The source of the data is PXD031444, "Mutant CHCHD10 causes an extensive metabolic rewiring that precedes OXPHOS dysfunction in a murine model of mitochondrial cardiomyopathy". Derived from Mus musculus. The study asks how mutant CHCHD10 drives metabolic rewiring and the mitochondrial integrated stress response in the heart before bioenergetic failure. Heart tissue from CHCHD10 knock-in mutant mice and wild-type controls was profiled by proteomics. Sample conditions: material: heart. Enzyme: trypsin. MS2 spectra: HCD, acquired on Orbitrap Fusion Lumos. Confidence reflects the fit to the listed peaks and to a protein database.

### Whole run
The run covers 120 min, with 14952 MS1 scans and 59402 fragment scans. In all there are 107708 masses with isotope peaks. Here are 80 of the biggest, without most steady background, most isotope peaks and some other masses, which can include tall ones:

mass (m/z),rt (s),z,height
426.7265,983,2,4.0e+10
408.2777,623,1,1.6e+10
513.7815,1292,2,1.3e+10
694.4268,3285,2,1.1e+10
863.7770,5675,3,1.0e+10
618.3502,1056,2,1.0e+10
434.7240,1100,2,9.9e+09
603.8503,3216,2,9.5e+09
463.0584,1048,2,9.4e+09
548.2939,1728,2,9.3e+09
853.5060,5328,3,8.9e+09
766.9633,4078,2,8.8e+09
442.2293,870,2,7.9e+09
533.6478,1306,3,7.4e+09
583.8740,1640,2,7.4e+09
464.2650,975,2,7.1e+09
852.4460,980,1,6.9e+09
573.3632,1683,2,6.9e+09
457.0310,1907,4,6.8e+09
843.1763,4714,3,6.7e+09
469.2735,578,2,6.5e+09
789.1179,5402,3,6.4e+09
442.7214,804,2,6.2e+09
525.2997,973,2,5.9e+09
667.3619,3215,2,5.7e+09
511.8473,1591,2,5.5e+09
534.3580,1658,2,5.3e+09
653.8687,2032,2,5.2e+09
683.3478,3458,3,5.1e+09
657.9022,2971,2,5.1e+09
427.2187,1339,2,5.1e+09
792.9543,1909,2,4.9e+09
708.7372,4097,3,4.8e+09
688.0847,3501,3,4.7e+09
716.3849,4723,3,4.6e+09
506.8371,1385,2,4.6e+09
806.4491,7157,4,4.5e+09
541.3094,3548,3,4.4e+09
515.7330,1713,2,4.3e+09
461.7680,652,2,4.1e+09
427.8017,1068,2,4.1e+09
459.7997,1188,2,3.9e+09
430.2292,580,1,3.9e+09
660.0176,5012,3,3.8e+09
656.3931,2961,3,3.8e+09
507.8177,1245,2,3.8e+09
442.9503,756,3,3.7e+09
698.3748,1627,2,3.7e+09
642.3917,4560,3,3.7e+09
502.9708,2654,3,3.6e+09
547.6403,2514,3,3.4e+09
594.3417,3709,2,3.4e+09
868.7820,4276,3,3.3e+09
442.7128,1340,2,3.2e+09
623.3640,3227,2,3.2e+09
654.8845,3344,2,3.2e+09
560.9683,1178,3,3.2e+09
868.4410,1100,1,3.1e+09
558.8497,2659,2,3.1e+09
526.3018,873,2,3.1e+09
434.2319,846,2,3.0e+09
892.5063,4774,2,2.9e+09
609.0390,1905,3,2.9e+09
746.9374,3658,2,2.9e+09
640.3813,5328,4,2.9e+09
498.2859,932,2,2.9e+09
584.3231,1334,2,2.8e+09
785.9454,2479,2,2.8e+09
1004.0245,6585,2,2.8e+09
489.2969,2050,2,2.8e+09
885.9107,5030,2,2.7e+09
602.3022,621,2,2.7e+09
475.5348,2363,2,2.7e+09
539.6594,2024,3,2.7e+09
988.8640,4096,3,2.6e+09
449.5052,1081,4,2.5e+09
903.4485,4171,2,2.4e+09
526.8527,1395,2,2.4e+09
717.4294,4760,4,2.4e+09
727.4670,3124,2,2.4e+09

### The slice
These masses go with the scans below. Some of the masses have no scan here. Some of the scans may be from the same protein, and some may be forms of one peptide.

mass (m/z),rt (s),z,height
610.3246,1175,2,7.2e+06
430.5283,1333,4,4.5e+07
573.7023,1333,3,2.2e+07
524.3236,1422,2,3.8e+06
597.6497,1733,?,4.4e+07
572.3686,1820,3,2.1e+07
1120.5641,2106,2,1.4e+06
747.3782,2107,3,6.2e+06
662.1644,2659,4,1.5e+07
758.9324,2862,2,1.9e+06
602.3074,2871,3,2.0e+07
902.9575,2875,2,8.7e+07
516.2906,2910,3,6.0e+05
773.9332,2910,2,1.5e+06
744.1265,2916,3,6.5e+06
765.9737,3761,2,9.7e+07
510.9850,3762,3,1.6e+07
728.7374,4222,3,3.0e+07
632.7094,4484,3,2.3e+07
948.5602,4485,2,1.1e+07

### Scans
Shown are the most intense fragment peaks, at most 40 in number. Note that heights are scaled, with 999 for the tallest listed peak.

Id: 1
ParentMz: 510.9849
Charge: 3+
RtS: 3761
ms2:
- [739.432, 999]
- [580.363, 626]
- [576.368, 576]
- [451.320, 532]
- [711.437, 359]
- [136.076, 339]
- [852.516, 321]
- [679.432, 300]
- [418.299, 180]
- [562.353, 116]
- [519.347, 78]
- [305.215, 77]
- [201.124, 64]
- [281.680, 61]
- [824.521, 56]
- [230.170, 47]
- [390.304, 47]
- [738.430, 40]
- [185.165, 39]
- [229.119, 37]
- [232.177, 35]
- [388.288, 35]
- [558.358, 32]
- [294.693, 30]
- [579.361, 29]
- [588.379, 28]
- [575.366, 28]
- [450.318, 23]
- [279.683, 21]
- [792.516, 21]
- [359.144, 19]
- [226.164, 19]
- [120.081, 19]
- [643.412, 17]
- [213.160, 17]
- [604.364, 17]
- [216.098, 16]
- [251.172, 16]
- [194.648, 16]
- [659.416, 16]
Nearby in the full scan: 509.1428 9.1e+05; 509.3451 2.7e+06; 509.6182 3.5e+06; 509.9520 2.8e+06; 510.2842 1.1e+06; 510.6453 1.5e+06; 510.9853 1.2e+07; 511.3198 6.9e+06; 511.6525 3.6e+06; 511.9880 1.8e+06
Proposed sequence: (tmtpro)-LTGYIVEK(tmtpro)
ID confidence: very low
Other contenders: (tmtpro)-ITGYLVEK(tmtpro) [very low]; (tmtpro)-ITGYIVEK(tmtpro) [very low]
I/L variants: identical fragment masses.
Protein: Titin (Ttn, A2ASS6)
Explained peaks (first sequence):
| m/z | ion |
|---|---|
| 136.076 | imm(Y) |
| 185.165 | IV-CO internal |
| 201.124 | VE-CO internal |
| 213.160 | IV internal |
| 226.164 | y1²⁺ |
| 229.119 | VE internal |
| 281.680 | y2-H2O²⁺ |
| 305.215 | whole tag |
| 390.304 | a1 |
| 418.299 | b1 |
| 451.320 | y1 |
| 519.347 | b2 |
| 558.358 | b3-H2O |
| 562.353 | y2-H2O |
| 576.368 | b3 |
| 580.363 | y2 |
| 679.432 | y3 |
| 711.437 | a4 |
| 739.432 | b4 |
| 792.516 | y4 |
| 824.521 | a5 |
| 852.516 | b5 |

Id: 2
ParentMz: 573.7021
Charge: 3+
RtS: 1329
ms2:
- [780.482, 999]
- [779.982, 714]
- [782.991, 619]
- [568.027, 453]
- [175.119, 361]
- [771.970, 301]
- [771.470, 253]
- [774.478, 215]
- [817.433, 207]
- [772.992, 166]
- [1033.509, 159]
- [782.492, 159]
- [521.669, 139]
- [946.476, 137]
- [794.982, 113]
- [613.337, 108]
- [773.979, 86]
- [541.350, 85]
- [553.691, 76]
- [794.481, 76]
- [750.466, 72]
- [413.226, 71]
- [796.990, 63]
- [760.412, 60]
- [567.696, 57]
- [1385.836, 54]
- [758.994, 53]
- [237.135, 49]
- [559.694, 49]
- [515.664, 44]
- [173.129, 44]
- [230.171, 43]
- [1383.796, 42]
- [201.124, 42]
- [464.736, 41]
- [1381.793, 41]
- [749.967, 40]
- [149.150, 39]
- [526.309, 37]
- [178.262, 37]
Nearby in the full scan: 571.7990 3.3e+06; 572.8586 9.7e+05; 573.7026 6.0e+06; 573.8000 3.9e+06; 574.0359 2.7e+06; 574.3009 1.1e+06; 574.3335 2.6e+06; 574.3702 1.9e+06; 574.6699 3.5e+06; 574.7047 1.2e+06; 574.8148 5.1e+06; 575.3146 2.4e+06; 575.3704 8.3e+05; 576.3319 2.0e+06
Proposed sequence: (tmtpro)-VNRK(tmtpro)PVIER
ID confidence: low
Other contenders: none in contention
Protein: Titin (Ttn, A2ASS6), if the peptide is right
Explained peaks:
| m/z | ion |
|---|---|
| 175.119 | y1 |
| 567.696 | precursor-H2O³⁺ |
| 568.027 | precursor-NH3³⁺ |
| 772.992 | b8²⁺ |

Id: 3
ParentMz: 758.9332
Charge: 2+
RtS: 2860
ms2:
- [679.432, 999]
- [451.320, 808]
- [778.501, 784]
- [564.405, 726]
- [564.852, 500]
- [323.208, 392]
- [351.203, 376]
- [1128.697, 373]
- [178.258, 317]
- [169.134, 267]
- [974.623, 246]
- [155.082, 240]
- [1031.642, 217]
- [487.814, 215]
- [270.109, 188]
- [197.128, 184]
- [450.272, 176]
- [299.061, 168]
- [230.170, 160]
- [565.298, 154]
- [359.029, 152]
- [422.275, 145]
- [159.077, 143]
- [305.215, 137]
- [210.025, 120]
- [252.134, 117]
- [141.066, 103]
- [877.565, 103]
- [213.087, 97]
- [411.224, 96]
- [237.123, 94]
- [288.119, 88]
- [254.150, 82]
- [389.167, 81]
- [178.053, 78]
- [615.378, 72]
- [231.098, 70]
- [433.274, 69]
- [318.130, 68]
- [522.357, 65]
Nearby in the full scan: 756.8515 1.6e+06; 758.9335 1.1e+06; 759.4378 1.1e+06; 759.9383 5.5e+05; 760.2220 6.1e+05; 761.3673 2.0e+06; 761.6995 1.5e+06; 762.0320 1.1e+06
Proposed sequence: ASETPGPVVDLK(tmtpro)
ID confidence: very high
Other contenders: none in contention
Protein: Titin (Ttn, A2ASS6)
Explained peaks:
| m/z | ion |
|---|---|
| 141.066 | b2-H2O |
| 155.082 | PG internal |
| 159.077 | b2 |
| 169.134 | PV-CO internal |
| 197.128 | PV internal |
| 213.087 | ET-H2O internal |
| 231.098 | ET internal |
| 252.134 | PGP internal |
| 254.150 | GPV internal |
| 270.109 | b3-H2O |
| 288.119 | b3 |
| 305.215 | whole tag |
| 318.130 | SET internal |
| 351.203 | PGPV internal |
| 389.167 | b4 |
| 411.224 | PVVD internal |
| 450.272 | PGPVV internal |
| 451.320 | y1 |
| 487.814 | y6²⁺ |
| 564.405 | y2 |
| 564.852 | y8²⁺ |
| 565.298 | PGPVVD internal |
| 615.378 | y9²⁺ |
| 679.432 | y3 |
| 778.501 | y4 |
| 877.565 | y5 |
| 974.623 | y6 |
| 1031.642 | y7 |
| 1128.697 | y8 |

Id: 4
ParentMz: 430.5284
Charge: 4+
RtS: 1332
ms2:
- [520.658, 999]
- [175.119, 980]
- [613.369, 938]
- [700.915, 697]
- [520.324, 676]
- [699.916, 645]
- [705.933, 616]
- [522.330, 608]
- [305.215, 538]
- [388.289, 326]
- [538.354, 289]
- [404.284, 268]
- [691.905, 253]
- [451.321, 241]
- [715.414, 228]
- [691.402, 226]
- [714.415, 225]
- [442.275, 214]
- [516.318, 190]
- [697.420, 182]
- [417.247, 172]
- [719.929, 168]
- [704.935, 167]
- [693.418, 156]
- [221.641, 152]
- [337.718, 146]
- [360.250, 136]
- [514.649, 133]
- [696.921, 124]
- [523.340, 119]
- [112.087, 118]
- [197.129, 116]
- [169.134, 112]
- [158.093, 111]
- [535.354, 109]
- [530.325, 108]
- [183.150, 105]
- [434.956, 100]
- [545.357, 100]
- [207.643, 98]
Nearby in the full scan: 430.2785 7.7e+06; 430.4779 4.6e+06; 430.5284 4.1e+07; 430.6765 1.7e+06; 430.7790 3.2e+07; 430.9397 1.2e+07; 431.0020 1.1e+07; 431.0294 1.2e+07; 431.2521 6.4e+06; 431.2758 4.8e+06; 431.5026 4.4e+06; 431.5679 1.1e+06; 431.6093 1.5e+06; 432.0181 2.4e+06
Proposed sequence: (tmtpro)-VNRK(tmtpro)PVIER
ID confidence: very high
Other contenders: none in contention
Protein: Titin (Ttn, A2ASS6)
Explained peaks:
| m/z | ion |
|---|---|
| 112.087 | imm(R-NH3) |
| 158.093 | y1-NH3 |
| 175.119 | y1 |
| 305.215 | whole tag |
| 337.718 | b3²⁺ |
| 404.284 | b1 |
| 417.247 | y3 |
| 434.956 | b6³⁺ |
| 516.318 | y4 |
| 523.340 | y6²⁺ |
| 545.357 | b4-NH3²⁺ |
| 613.369 | y5 |

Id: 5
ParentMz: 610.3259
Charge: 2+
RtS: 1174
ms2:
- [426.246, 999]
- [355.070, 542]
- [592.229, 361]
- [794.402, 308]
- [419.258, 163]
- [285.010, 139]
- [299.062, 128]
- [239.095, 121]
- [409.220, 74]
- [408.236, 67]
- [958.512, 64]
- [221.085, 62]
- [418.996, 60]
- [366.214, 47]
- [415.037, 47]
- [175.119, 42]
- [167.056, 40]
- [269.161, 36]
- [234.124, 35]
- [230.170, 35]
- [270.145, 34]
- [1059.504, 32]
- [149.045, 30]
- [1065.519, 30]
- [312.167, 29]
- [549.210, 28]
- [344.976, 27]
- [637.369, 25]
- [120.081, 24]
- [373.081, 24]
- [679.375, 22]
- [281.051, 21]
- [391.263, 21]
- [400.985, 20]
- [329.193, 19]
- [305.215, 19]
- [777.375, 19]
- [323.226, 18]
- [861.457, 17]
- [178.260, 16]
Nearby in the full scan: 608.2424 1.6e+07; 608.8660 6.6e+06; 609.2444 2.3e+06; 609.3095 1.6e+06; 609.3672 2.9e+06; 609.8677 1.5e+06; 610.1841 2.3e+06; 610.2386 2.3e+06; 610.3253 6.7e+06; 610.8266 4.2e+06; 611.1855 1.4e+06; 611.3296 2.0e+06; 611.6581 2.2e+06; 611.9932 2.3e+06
Proposed sequence: (tmtpro)-NPYDPPGR
ID confidence: very high
Other contenders: none in contention
Protein: Titin (Ttn, A2ASS6)
Explained peaks:
| m/z | ion |
|---|---|
| 175.119 | y1 |
| 305.215 | whole tag |
| 312.167 | y3-NH3 |
| 329.193 | y3 |
| 391.263 | a1 |
| 408.236 | y4-H2O |
| 409.220 | y4-NH3 |
| 419.258 | b1 |
| 426.246 | y4 |
| 679.375 | b3 |
| 777.375 | b4-NH3 |
| 794.402 | b4 |

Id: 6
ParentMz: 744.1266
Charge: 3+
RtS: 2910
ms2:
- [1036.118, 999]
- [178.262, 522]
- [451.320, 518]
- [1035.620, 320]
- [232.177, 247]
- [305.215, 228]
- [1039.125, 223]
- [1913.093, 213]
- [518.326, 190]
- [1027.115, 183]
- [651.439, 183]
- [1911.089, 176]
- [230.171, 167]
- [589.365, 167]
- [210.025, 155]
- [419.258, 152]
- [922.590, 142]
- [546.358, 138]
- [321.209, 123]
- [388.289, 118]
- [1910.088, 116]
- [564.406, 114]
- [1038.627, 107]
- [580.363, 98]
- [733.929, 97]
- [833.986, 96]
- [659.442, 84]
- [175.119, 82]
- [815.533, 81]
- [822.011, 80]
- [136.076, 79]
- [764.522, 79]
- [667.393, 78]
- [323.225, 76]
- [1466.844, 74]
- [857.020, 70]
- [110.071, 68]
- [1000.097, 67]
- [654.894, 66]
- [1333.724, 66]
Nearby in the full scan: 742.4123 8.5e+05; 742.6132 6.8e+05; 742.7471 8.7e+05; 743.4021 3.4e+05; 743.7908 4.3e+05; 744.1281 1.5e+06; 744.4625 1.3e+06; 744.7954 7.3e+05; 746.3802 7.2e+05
Proposed sequence: (tmtpro)-NVAGTK(tmtpro)EGTLSIK(tmtpro)
ID confidence: very high
Other contenders: none in contention
Protein: Titin (Ttn, A2ASS6)
Explained peaks:
| m/z | ion |
|---|---|
| 305.215 | whole tag |
| 419.258 | b1 |
| 451.320 | y1 |
| 518.326 | b2 |
| 564.406 | y2 |
| 589.365 | b3 |
| 651.439 | y3 |
| 654.894 | b7²⁺ |
| 733.929 | b9²⁺ |
| 764.522 | y4 |
| 833.986 | b11²⁺ |
| 857.020 | y11²⁺ |
| 922.590 | y6 |
| 1466.844 | b9 |

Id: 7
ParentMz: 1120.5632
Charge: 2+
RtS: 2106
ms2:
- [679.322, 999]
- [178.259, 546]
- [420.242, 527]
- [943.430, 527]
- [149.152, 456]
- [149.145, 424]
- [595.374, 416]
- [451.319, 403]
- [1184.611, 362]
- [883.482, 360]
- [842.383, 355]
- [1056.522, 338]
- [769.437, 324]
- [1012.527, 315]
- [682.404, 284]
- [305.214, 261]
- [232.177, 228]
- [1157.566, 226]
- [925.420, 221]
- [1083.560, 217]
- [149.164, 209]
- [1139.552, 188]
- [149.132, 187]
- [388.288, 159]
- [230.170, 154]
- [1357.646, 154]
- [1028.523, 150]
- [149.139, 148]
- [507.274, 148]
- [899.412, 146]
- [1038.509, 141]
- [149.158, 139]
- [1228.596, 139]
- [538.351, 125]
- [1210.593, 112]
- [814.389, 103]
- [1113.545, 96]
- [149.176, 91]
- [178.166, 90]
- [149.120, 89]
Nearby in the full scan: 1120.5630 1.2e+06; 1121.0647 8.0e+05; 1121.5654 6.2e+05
Proposed sequence: (tmtpro)-DSGDYTITAENSSGSK(tmtpro)
ID confidence: very high
Other contenders: none in contention
Protein: Titin (Ttn, A2ASS6)
Explained peaks:
| m/z | ion |
|---|---|
| 305.214 | whole tag |
| 420.242 | b1 |
| 451.319 | y1 |
| 507.274 | b2 |
| 538.351 | y2 |
| 595.374 | y3 |
| 679.322 | b4 |
| 682.404 | y4 |
| 769.437 | y5 |
| 814.389 | a5 |
| 842.383 | b5 |
| 883.482 | y6 |
| 925.420 | b6-H2O |
| 943.430 | b6 |
| 1012.527 | y7 |
| 1028.523 | a7 |
| 1038.509 | b7-H2O |
| 1056.522 | b7 |
| 1083.560 | y8 |
| 1139.552 | b8-H2O |
| 1157.566 | b8 |
| 1184.611 | y9 |
| 1210.593 | b9-H2O |
| 1228.596 | b9 |
| 1357.646 | b10 |

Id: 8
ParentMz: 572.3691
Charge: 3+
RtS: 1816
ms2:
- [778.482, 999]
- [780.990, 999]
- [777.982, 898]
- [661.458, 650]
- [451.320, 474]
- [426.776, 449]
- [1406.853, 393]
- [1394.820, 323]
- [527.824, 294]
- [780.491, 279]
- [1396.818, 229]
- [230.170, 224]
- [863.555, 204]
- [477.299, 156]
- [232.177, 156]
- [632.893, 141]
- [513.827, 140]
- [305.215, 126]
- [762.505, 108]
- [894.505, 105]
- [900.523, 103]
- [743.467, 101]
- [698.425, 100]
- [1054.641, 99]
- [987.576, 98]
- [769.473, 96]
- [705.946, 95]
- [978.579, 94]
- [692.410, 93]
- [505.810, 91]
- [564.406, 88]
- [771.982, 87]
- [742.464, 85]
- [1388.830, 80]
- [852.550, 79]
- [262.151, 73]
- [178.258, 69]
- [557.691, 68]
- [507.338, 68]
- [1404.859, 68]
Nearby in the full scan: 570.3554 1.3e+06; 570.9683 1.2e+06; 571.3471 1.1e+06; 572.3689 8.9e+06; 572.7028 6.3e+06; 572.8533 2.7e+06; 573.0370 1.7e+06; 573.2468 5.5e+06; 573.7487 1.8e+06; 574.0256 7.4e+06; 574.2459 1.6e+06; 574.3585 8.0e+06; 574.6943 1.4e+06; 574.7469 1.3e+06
Proposed sequence: (tmtpro)-K(tmtpro)DTTPIK(tmtpro)
ID confidence: very high
Other contenders: none in contention
Protein: Titin (Ttn, A2ASS6)
Explained peaks:
| m/z | ion |
|---|---|
| 305.215 | whole tag |
| 426.776 | b2²⁺ |
| 451.320 | y1 |
| 477.299 | b3²⁺ |
| 527.824 | b4²⁺ |
| 564.406 | y2 |
| 632.893 | b6²⁺ |
| 661.458 | y3 |
| 762.505 | y4 |
| 852.550 | b2 |
| 863.555 | y5 |
| 978.579 | y6 |
| 1054.641 | b4 |

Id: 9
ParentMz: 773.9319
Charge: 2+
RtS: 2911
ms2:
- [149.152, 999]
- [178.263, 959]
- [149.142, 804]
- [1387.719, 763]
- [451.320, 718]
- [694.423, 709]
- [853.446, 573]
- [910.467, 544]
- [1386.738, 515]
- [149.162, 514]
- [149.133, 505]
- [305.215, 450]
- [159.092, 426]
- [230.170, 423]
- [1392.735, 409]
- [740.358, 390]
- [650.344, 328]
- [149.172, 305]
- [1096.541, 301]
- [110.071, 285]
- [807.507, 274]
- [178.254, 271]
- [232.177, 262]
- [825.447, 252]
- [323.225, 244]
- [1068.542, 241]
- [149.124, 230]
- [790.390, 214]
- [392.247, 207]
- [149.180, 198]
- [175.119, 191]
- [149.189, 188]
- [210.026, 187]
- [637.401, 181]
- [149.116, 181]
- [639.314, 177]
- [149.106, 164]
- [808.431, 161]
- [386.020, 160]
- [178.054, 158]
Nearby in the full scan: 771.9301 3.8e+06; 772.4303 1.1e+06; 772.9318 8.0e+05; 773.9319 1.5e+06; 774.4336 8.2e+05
Proposed sequence: (tmtpro)-SSC(cam)TIGWK(tmtpro)
ID confidence: very high
Other contenders: none in contention
Protein: Titin (Ttn, A2ASS6)
Explained peaks:
| m/z | ion |
|---|---|
| 159.092 | imm(W) |
| 305.215 | whole tag |
| 392.247 | b1 |
| 451.320 | y1 |
| 637.401 | y2 |
| 639.314 | b3 |
| 694.423 | y3 |
| 740.358 | b4 |
| 807.507 | y4 |
| 825.447 | a5 |
| 853.446 | b5 |
| 910.467 | b6 |
| 1096.541 | b7 |

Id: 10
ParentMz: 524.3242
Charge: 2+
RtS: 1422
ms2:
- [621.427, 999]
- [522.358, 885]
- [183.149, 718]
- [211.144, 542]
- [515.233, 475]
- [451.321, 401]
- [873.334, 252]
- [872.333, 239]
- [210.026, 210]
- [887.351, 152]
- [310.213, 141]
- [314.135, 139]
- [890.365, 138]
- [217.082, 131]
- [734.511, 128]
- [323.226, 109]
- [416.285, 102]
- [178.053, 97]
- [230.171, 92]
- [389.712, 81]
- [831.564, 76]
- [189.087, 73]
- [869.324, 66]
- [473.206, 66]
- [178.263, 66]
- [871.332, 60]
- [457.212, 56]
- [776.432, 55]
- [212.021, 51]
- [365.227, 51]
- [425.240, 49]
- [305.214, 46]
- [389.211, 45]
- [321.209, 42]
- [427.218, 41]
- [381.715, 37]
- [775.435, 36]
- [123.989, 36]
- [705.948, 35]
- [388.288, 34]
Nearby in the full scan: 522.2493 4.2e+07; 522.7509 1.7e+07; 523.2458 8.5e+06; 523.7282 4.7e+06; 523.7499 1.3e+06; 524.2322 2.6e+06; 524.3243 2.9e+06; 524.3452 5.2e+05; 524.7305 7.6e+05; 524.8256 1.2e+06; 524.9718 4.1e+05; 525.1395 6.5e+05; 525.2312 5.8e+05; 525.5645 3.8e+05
Proposed sequence: SEPIVAK(tmtpro)
ID confidence: very high
Other contenders: none in contention
Protein: Titin (Ttn, A2ASS6)
Explained peaks:
| m/z | ion |
|---|---|
| 183.149 | PI-CO internal |
| 189.087 | a2 |
| 211.144 | PI internal |
| 217.082 | b2 |
| 305.214 | whole tag |
| 310.213 | PIV internal |
| 314.135 | b3 |
| 416.285 | y5²⁺ |
| 427.218 | b4 |
| 451.321 | y1 |
| 522.358 | y2 |
| 621.427 | y3 |
| 734.511 | y4 |
| 831.564 | y5 |

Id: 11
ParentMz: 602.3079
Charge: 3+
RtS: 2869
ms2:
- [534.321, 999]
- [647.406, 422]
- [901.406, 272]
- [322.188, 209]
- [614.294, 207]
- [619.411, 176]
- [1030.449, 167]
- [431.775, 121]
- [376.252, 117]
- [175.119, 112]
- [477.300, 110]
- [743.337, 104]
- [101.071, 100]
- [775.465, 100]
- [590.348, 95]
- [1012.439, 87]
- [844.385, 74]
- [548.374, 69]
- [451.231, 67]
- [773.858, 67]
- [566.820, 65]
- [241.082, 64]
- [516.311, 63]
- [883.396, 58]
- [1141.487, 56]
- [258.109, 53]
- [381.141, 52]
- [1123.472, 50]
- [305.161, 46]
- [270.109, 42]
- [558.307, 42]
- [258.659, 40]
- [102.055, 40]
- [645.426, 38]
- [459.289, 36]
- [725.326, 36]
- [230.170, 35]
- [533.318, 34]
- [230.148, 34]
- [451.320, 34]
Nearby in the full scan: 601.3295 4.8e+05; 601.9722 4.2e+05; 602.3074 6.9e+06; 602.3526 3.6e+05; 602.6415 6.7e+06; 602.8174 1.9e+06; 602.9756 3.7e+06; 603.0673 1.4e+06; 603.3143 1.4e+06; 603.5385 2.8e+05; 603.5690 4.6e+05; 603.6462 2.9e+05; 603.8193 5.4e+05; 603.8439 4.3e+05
Proposed sequence: (tmtpro)-ATGLQEGTEYEFR
ID confidence: very high
Other contenders: none in contention
Protein: Titin (Ttn, A2ASS6)
Explained peaks:
| m/z | ion |
|---|---|
| 101.071 | imm(Q) |
| 102.055 | imm(E) |
| 175.119 | y1 |
| 258.109 | QE internal |
| 305.161 | y2-NH3 |
| 322.188 | y2 |
| 376.252 | b1 |
| 451.231 | y3 |
| 459.289 | b2-H2O |
| 477.300 | b2 |
| 516.311 | b3-H2O |
| 534.321 | b3 |
| 614.294 | y4 |
| 619.411 | a4 |
| 647.406 | b4 |
| 725.326 | y5-H2O |
| 743.337 | y5 |
| 775.465 | b5 |
| 844.385 | y6 |
| 883.396 | y7-H2O |
| 901.406 | y7 |
| 1012.439 | y8-H2O |
| 1030.449 | y8 |
| 1141.487 | y9-NH3 |

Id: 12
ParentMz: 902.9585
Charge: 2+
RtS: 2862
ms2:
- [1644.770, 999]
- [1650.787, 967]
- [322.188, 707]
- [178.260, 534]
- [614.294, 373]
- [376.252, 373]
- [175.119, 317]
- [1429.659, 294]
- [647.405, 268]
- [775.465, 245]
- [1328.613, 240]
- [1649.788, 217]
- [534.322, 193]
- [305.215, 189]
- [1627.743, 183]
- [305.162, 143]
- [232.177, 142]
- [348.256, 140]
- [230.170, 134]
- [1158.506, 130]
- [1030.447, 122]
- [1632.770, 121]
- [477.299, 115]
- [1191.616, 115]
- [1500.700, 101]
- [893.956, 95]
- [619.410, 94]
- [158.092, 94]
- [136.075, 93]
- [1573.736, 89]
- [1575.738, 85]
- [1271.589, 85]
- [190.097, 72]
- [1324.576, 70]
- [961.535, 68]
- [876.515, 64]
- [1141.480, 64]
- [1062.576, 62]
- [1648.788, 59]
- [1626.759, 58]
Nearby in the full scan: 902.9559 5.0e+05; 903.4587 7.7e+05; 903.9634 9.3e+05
The same neutral mass as scan 11, at another charge and at about the same time. The peaks in common include that scan's b2, b3, b4, b5, y1, y2, y4 and y8.
Proposed sequence: (tmtpro)-ATGLQEGTEYEFR
ID confidence: very high
Other contenders: none in contention
Protein: Titin (Ttn, A2ASS6)
Explained peaks:
| m/z | ion |
|---|---|
| 136.075 | imm(Y) |
| 158.092 | y1-NH3 |
| 175.119 | y1 |
| 305.162 | y2-NH3 |
| 305.215 | whole tag |
| 322.188 | y2 |
| 348.256 | a1 |
| 376.252 | b1 |
| 477.299 | b2 |
| 534.322 | b3 |
| 614.294 | y4 |
| 619.410 | a4 |
| 647.405 | b4 |
| 775.465 | b5 |
| 893.956 | precursor-H2O²⁺ |
| 961.535 | b7 |
| 1030.447 | y8 |
| 1062.576 | b8 |
| 1141.480 | y9-NH3 |
| 1158.506 | y9 |
| 1191.616 | b9 |
| 1271.589 | y10 |
| 1328.613 | y11 |
| 1429.659 | y12 |

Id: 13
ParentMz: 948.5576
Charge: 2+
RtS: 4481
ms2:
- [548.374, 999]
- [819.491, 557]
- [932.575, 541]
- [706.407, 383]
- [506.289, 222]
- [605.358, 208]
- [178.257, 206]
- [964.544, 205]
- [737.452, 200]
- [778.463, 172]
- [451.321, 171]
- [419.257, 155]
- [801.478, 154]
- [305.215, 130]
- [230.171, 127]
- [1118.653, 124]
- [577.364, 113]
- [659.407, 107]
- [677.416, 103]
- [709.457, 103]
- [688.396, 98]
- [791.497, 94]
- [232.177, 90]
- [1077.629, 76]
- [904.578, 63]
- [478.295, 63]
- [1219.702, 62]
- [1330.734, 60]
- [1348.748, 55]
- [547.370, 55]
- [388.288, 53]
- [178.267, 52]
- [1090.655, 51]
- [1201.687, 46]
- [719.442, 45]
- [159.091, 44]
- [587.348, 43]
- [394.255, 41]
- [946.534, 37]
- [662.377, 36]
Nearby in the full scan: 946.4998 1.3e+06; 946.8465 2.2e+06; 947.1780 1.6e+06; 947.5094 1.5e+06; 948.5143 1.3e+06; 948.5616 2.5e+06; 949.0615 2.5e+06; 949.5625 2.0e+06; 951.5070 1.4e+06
Proposed sequence: (tmtpro)-NSVTLIWTEPK(tmtpro)
ID confidence: very high
Other contenders: none in contention
Protein: Titin (Ttn, A2ASS6)
Explained peaks:
| m/z | ion |
|---|---|
| 159.091 | imm(W) |
| 305.215 | whole tag |
| 419.257 | b1 |
| 451.321 | y1 |
| 478.295 | a2 |
| 506.289 | b2 |
| 548.374 | y2 |
| 577.364 | a3 |
| 587.348 | b3-H2O |
| 605.358 | b3 |
| 659.407 | y3-H2O |
| 677.416 | y3 |
| 688.396 | b4-H2O |
| 706.407 | b4 |
| 778.463 | y4 |
| 791.497 | a5 |
| 801.478 | b5-H2O |
| 819.491 | b5 |
| 904.578 | a6 |
| 932.575 | b6 |
| 946.534 | y5-H2O |
| 964.544 | y5 |
| 1077.629 | y6 |
| 1090.655 | a7 |
| 1118.653 | b7 |
| 1201.687 | b8-H2O |
| 1219.702 | b8 |
| 1330.734 | b9-H2O |
| 1348.748 | b9 |

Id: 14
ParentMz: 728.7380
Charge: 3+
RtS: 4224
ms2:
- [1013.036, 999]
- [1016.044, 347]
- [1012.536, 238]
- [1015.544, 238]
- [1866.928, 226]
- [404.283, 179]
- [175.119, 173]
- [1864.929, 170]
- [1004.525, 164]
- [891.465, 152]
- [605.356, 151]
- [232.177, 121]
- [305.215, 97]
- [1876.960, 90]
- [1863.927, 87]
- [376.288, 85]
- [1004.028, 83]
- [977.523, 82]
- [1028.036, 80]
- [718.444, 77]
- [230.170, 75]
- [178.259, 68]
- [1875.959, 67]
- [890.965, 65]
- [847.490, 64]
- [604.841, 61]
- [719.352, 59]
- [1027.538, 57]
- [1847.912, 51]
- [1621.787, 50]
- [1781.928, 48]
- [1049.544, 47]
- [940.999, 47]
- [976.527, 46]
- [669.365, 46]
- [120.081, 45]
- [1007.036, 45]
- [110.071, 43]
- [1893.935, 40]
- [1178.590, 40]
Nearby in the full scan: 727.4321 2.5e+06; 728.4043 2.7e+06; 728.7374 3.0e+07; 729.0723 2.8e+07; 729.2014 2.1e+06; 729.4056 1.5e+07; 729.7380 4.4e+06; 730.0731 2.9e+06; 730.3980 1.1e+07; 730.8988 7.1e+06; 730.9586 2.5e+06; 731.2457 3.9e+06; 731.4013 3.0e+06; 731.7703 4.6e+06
Proposed sequence: (tmtpro)-VSNLEEGK(tmtpro)SYFFR
ID confidence: very high
Other contenders: none in contention
Protein: Titin (Ttn, A2ASS6)
Explained peaks:
| m/z | ion |
|---|---|
| 120.081 | imm(F) |
| 175.119 | y1 |
| 305.215 | whole tag |
| 376.288 | a1 |
| 404.283 | b1 |
| 604.841 | y7²⁺ |
| 605.356 | b3 |
| 669.365 | y8²⁺ |
| 718.444 | b4 |
| 719.352 | y5 |
| 847.490 | b5 |
| 890.965 | y12²⁺ |
| 976.527 | b6 |
| 1015.544 | b7-H2O |

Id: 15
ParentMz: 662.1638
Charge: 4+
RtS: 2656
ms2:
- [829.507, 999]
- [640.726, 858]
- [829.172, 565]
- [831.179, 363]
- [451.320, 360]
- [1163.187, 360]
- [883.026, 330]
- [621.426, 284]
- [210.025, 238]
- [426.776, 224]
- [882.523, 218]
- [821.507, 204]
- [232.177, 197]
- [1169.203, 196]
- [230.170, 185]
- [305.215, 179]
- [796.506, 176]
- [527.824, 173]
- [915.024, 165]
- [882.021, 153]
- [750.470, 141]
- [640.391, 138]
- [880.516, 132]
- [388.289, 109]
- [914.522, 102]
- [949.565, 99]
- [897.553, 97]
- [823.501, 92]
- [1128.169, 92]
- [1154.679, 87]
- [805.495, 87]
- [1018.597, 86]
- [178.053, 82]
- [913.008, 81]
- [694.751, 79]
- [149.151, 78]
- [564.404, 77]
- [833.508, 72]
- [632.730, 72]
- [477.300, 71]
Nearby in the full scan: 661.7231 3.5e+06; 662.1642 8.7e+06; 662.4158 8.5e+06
Against scan 8, the neutral mass is about 930.54 Da heavier. The peaks in common include scan 8's b2²⁺, b3²⁺, b4²⁺, y1 and y2.
Proposed sequence: (tmtpro)-K(tmtpro)DTTPIK(tmtpro)QAEGIK(tmtpro)
ID confidence: very high
Other contenders: none in contention
Protein: Titin (Ttn, A2ASS6)
Explained peaks:
| m/z | ion |
|---|---|
| 305.215 | whole tag |
| 426.776 | b2²⁺ |
| 451.320 | y1 |
| 477.300 | b3²⁺ |
| 527.824 | b4²⁺ |
| 564.404 | y2 |
| 621.426 | y3 |
| 632.730 | b9³⁺ |
| 694.751 | b11³⁺ |
| 750.470 | y4 |
| 796.506 | y9²⁺ |
| 821.507 | y5 |
| 897.553 | y11²⁺ |
| 949.565 | y6 |

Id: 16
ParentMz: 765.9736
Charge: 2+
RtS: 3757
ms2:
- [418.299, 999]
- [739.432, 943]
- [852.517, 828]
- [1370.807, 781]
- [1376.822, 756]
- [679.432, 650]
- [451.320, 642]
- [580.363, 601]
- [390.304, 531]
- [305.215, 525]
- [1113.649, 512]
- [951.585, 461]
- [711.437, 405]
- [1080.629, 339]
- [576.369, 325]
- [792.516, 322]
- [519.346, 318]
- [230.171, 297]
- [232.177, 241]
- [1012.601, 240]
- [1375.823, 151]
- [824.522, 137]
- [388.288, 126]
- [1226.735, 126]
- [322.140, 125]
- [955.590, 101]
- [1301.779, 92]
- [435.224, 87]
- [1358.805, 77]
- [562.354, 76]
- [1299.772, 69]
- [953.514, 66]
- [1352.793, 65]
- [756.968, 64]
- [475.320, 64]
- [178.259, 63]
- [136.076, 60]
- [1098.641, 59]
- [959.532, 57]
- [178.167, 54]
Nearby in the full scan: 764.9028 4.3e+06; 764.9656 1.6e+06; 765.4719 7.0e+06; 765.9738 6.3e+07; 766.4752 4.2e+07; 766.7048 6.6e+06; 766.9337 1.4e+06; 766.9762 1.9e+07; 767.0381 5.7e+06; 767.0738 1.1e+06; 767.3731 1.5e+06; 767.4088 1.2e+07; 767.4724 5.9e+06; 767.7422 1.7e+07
Proposed sequence: (tmtpro)-LTGYIVEK(tmtpro)
ID confidence: very low
Other contenders: (tmtpro)-ITGYLVEK(tmtpro) [very low]; (tmtpro)-ITGYIVEK(tmtpro) [very low]
I/L variants: identical fragment masses.
Protein: Titin (Ttn, A2ASS6)
Explained peaks (first sequence):
| m/z | ion |
|---|---|
| 136.076 | imm(Y) |
| 305.215 | whole tag |
| 322.140 | TGY internal |
| 390.304 | a1 |
| 418.299 | b1 |
| 435.224 | TGYI internal |
| 451.320 | y1 |
| 519.346 | b2 |
| 562.354 | y2-H2O |
| 576.369 | b3 |
| 580.363 | y2 |
| 679.432 | y3 |
| 711.437 | a4 |
| 739.432 | b4 |
| 756.968 | precursor-H2O²⁺ |
| 792.516 | y4 |
| 824.522 | a5 |
| 852.517 | b5 |
| 951.585 | b6 |
| 1012.601 | y6 |
| 1080.629 | b7 |
| 1113.649 | y7 |

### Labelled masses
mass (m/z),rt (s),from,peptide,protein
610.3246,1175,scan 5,(tmtpro)-NPYDPPGR,Ttn
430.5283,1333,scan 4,(tmtpro)-VNRK(tmtpro)PVIER,Ttn
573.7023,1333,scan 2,(tmtpro)-VNRK(tmtpro)PVIER (uncertain),"Ttn, if the peptide is right"
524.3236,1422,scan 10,SEPIVAK(tmtpro),Ttn
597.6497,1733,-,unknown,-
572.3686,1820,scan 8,(tmtpro)-K(tmtpro)DTTPIK(tmtpro),Ttn
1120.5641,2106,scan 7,(tmtpro)-DSGDYTITAENSSGSK(tmtpro),Ttn
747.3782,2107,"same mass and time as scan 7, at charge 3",(tmtpro)-DSGDYTITAENSSGSK(tmtpro),Ttn
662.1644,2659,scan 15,(tmtpro)-K(tmtpro)DTTPIK(tmtpro)QAEGIK(tmtpro),Ttn
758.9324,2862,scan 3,ASETPGPVVDLK(tmtpro),Ttn
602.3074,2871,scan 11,(tmtpro)-ATGLQEGTEYEFR,Ttn
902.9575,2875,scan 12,(tmtpro)-ATGLQEGTEYEFR,Ttn
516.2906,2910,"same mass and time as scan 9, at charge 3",(tmtpro)-SSC(cam)TIGWK(tmtpro),Ttn
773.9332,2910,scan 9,(tmtpro)-SSC(cam)TIGWK(tmtpro),Ttn
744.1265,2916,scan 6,(tmtpro)-NVAGTK(tmtpro)EGTLSIK(tmtpro),Ttn
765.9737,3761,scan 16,(tmtpro)-LTGYIVEK(tmtpro) (I or L uncertain),Ttn
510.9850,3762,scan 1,(tmtpro)-LTGYIVEK(tmtpro) (I or L uncertain),Ttn
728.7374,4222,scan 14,(tmtpro)-VSNLEEGK(tmtpro)SYFFR,Ttn
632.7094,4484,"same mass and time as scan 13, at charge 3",(tmtpro)-NSVTLIWTEPK(tmtpro),Ttn
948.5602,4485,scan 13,(tmtpro)-NSVTLIWTEPK(tmtpro),Ttn

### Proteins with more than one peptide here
- Scans 1, 3, 4, 5, 6, 7, 8, 9, 10, 11, 12, 13, 14, 15 and 16: 13 peptides of Titin (Ttn, A2ASS6). These scans cover residues 21120-21132, 21151-21166, 21272-21279, 21308-21315, 21326-21334, 21338-21350, 21636-21648, 21669-21680, 21687-21694, 21848-21860, 21953-21959 and 22077-22087 of its 35213 residues. Scan 2 may belong here too.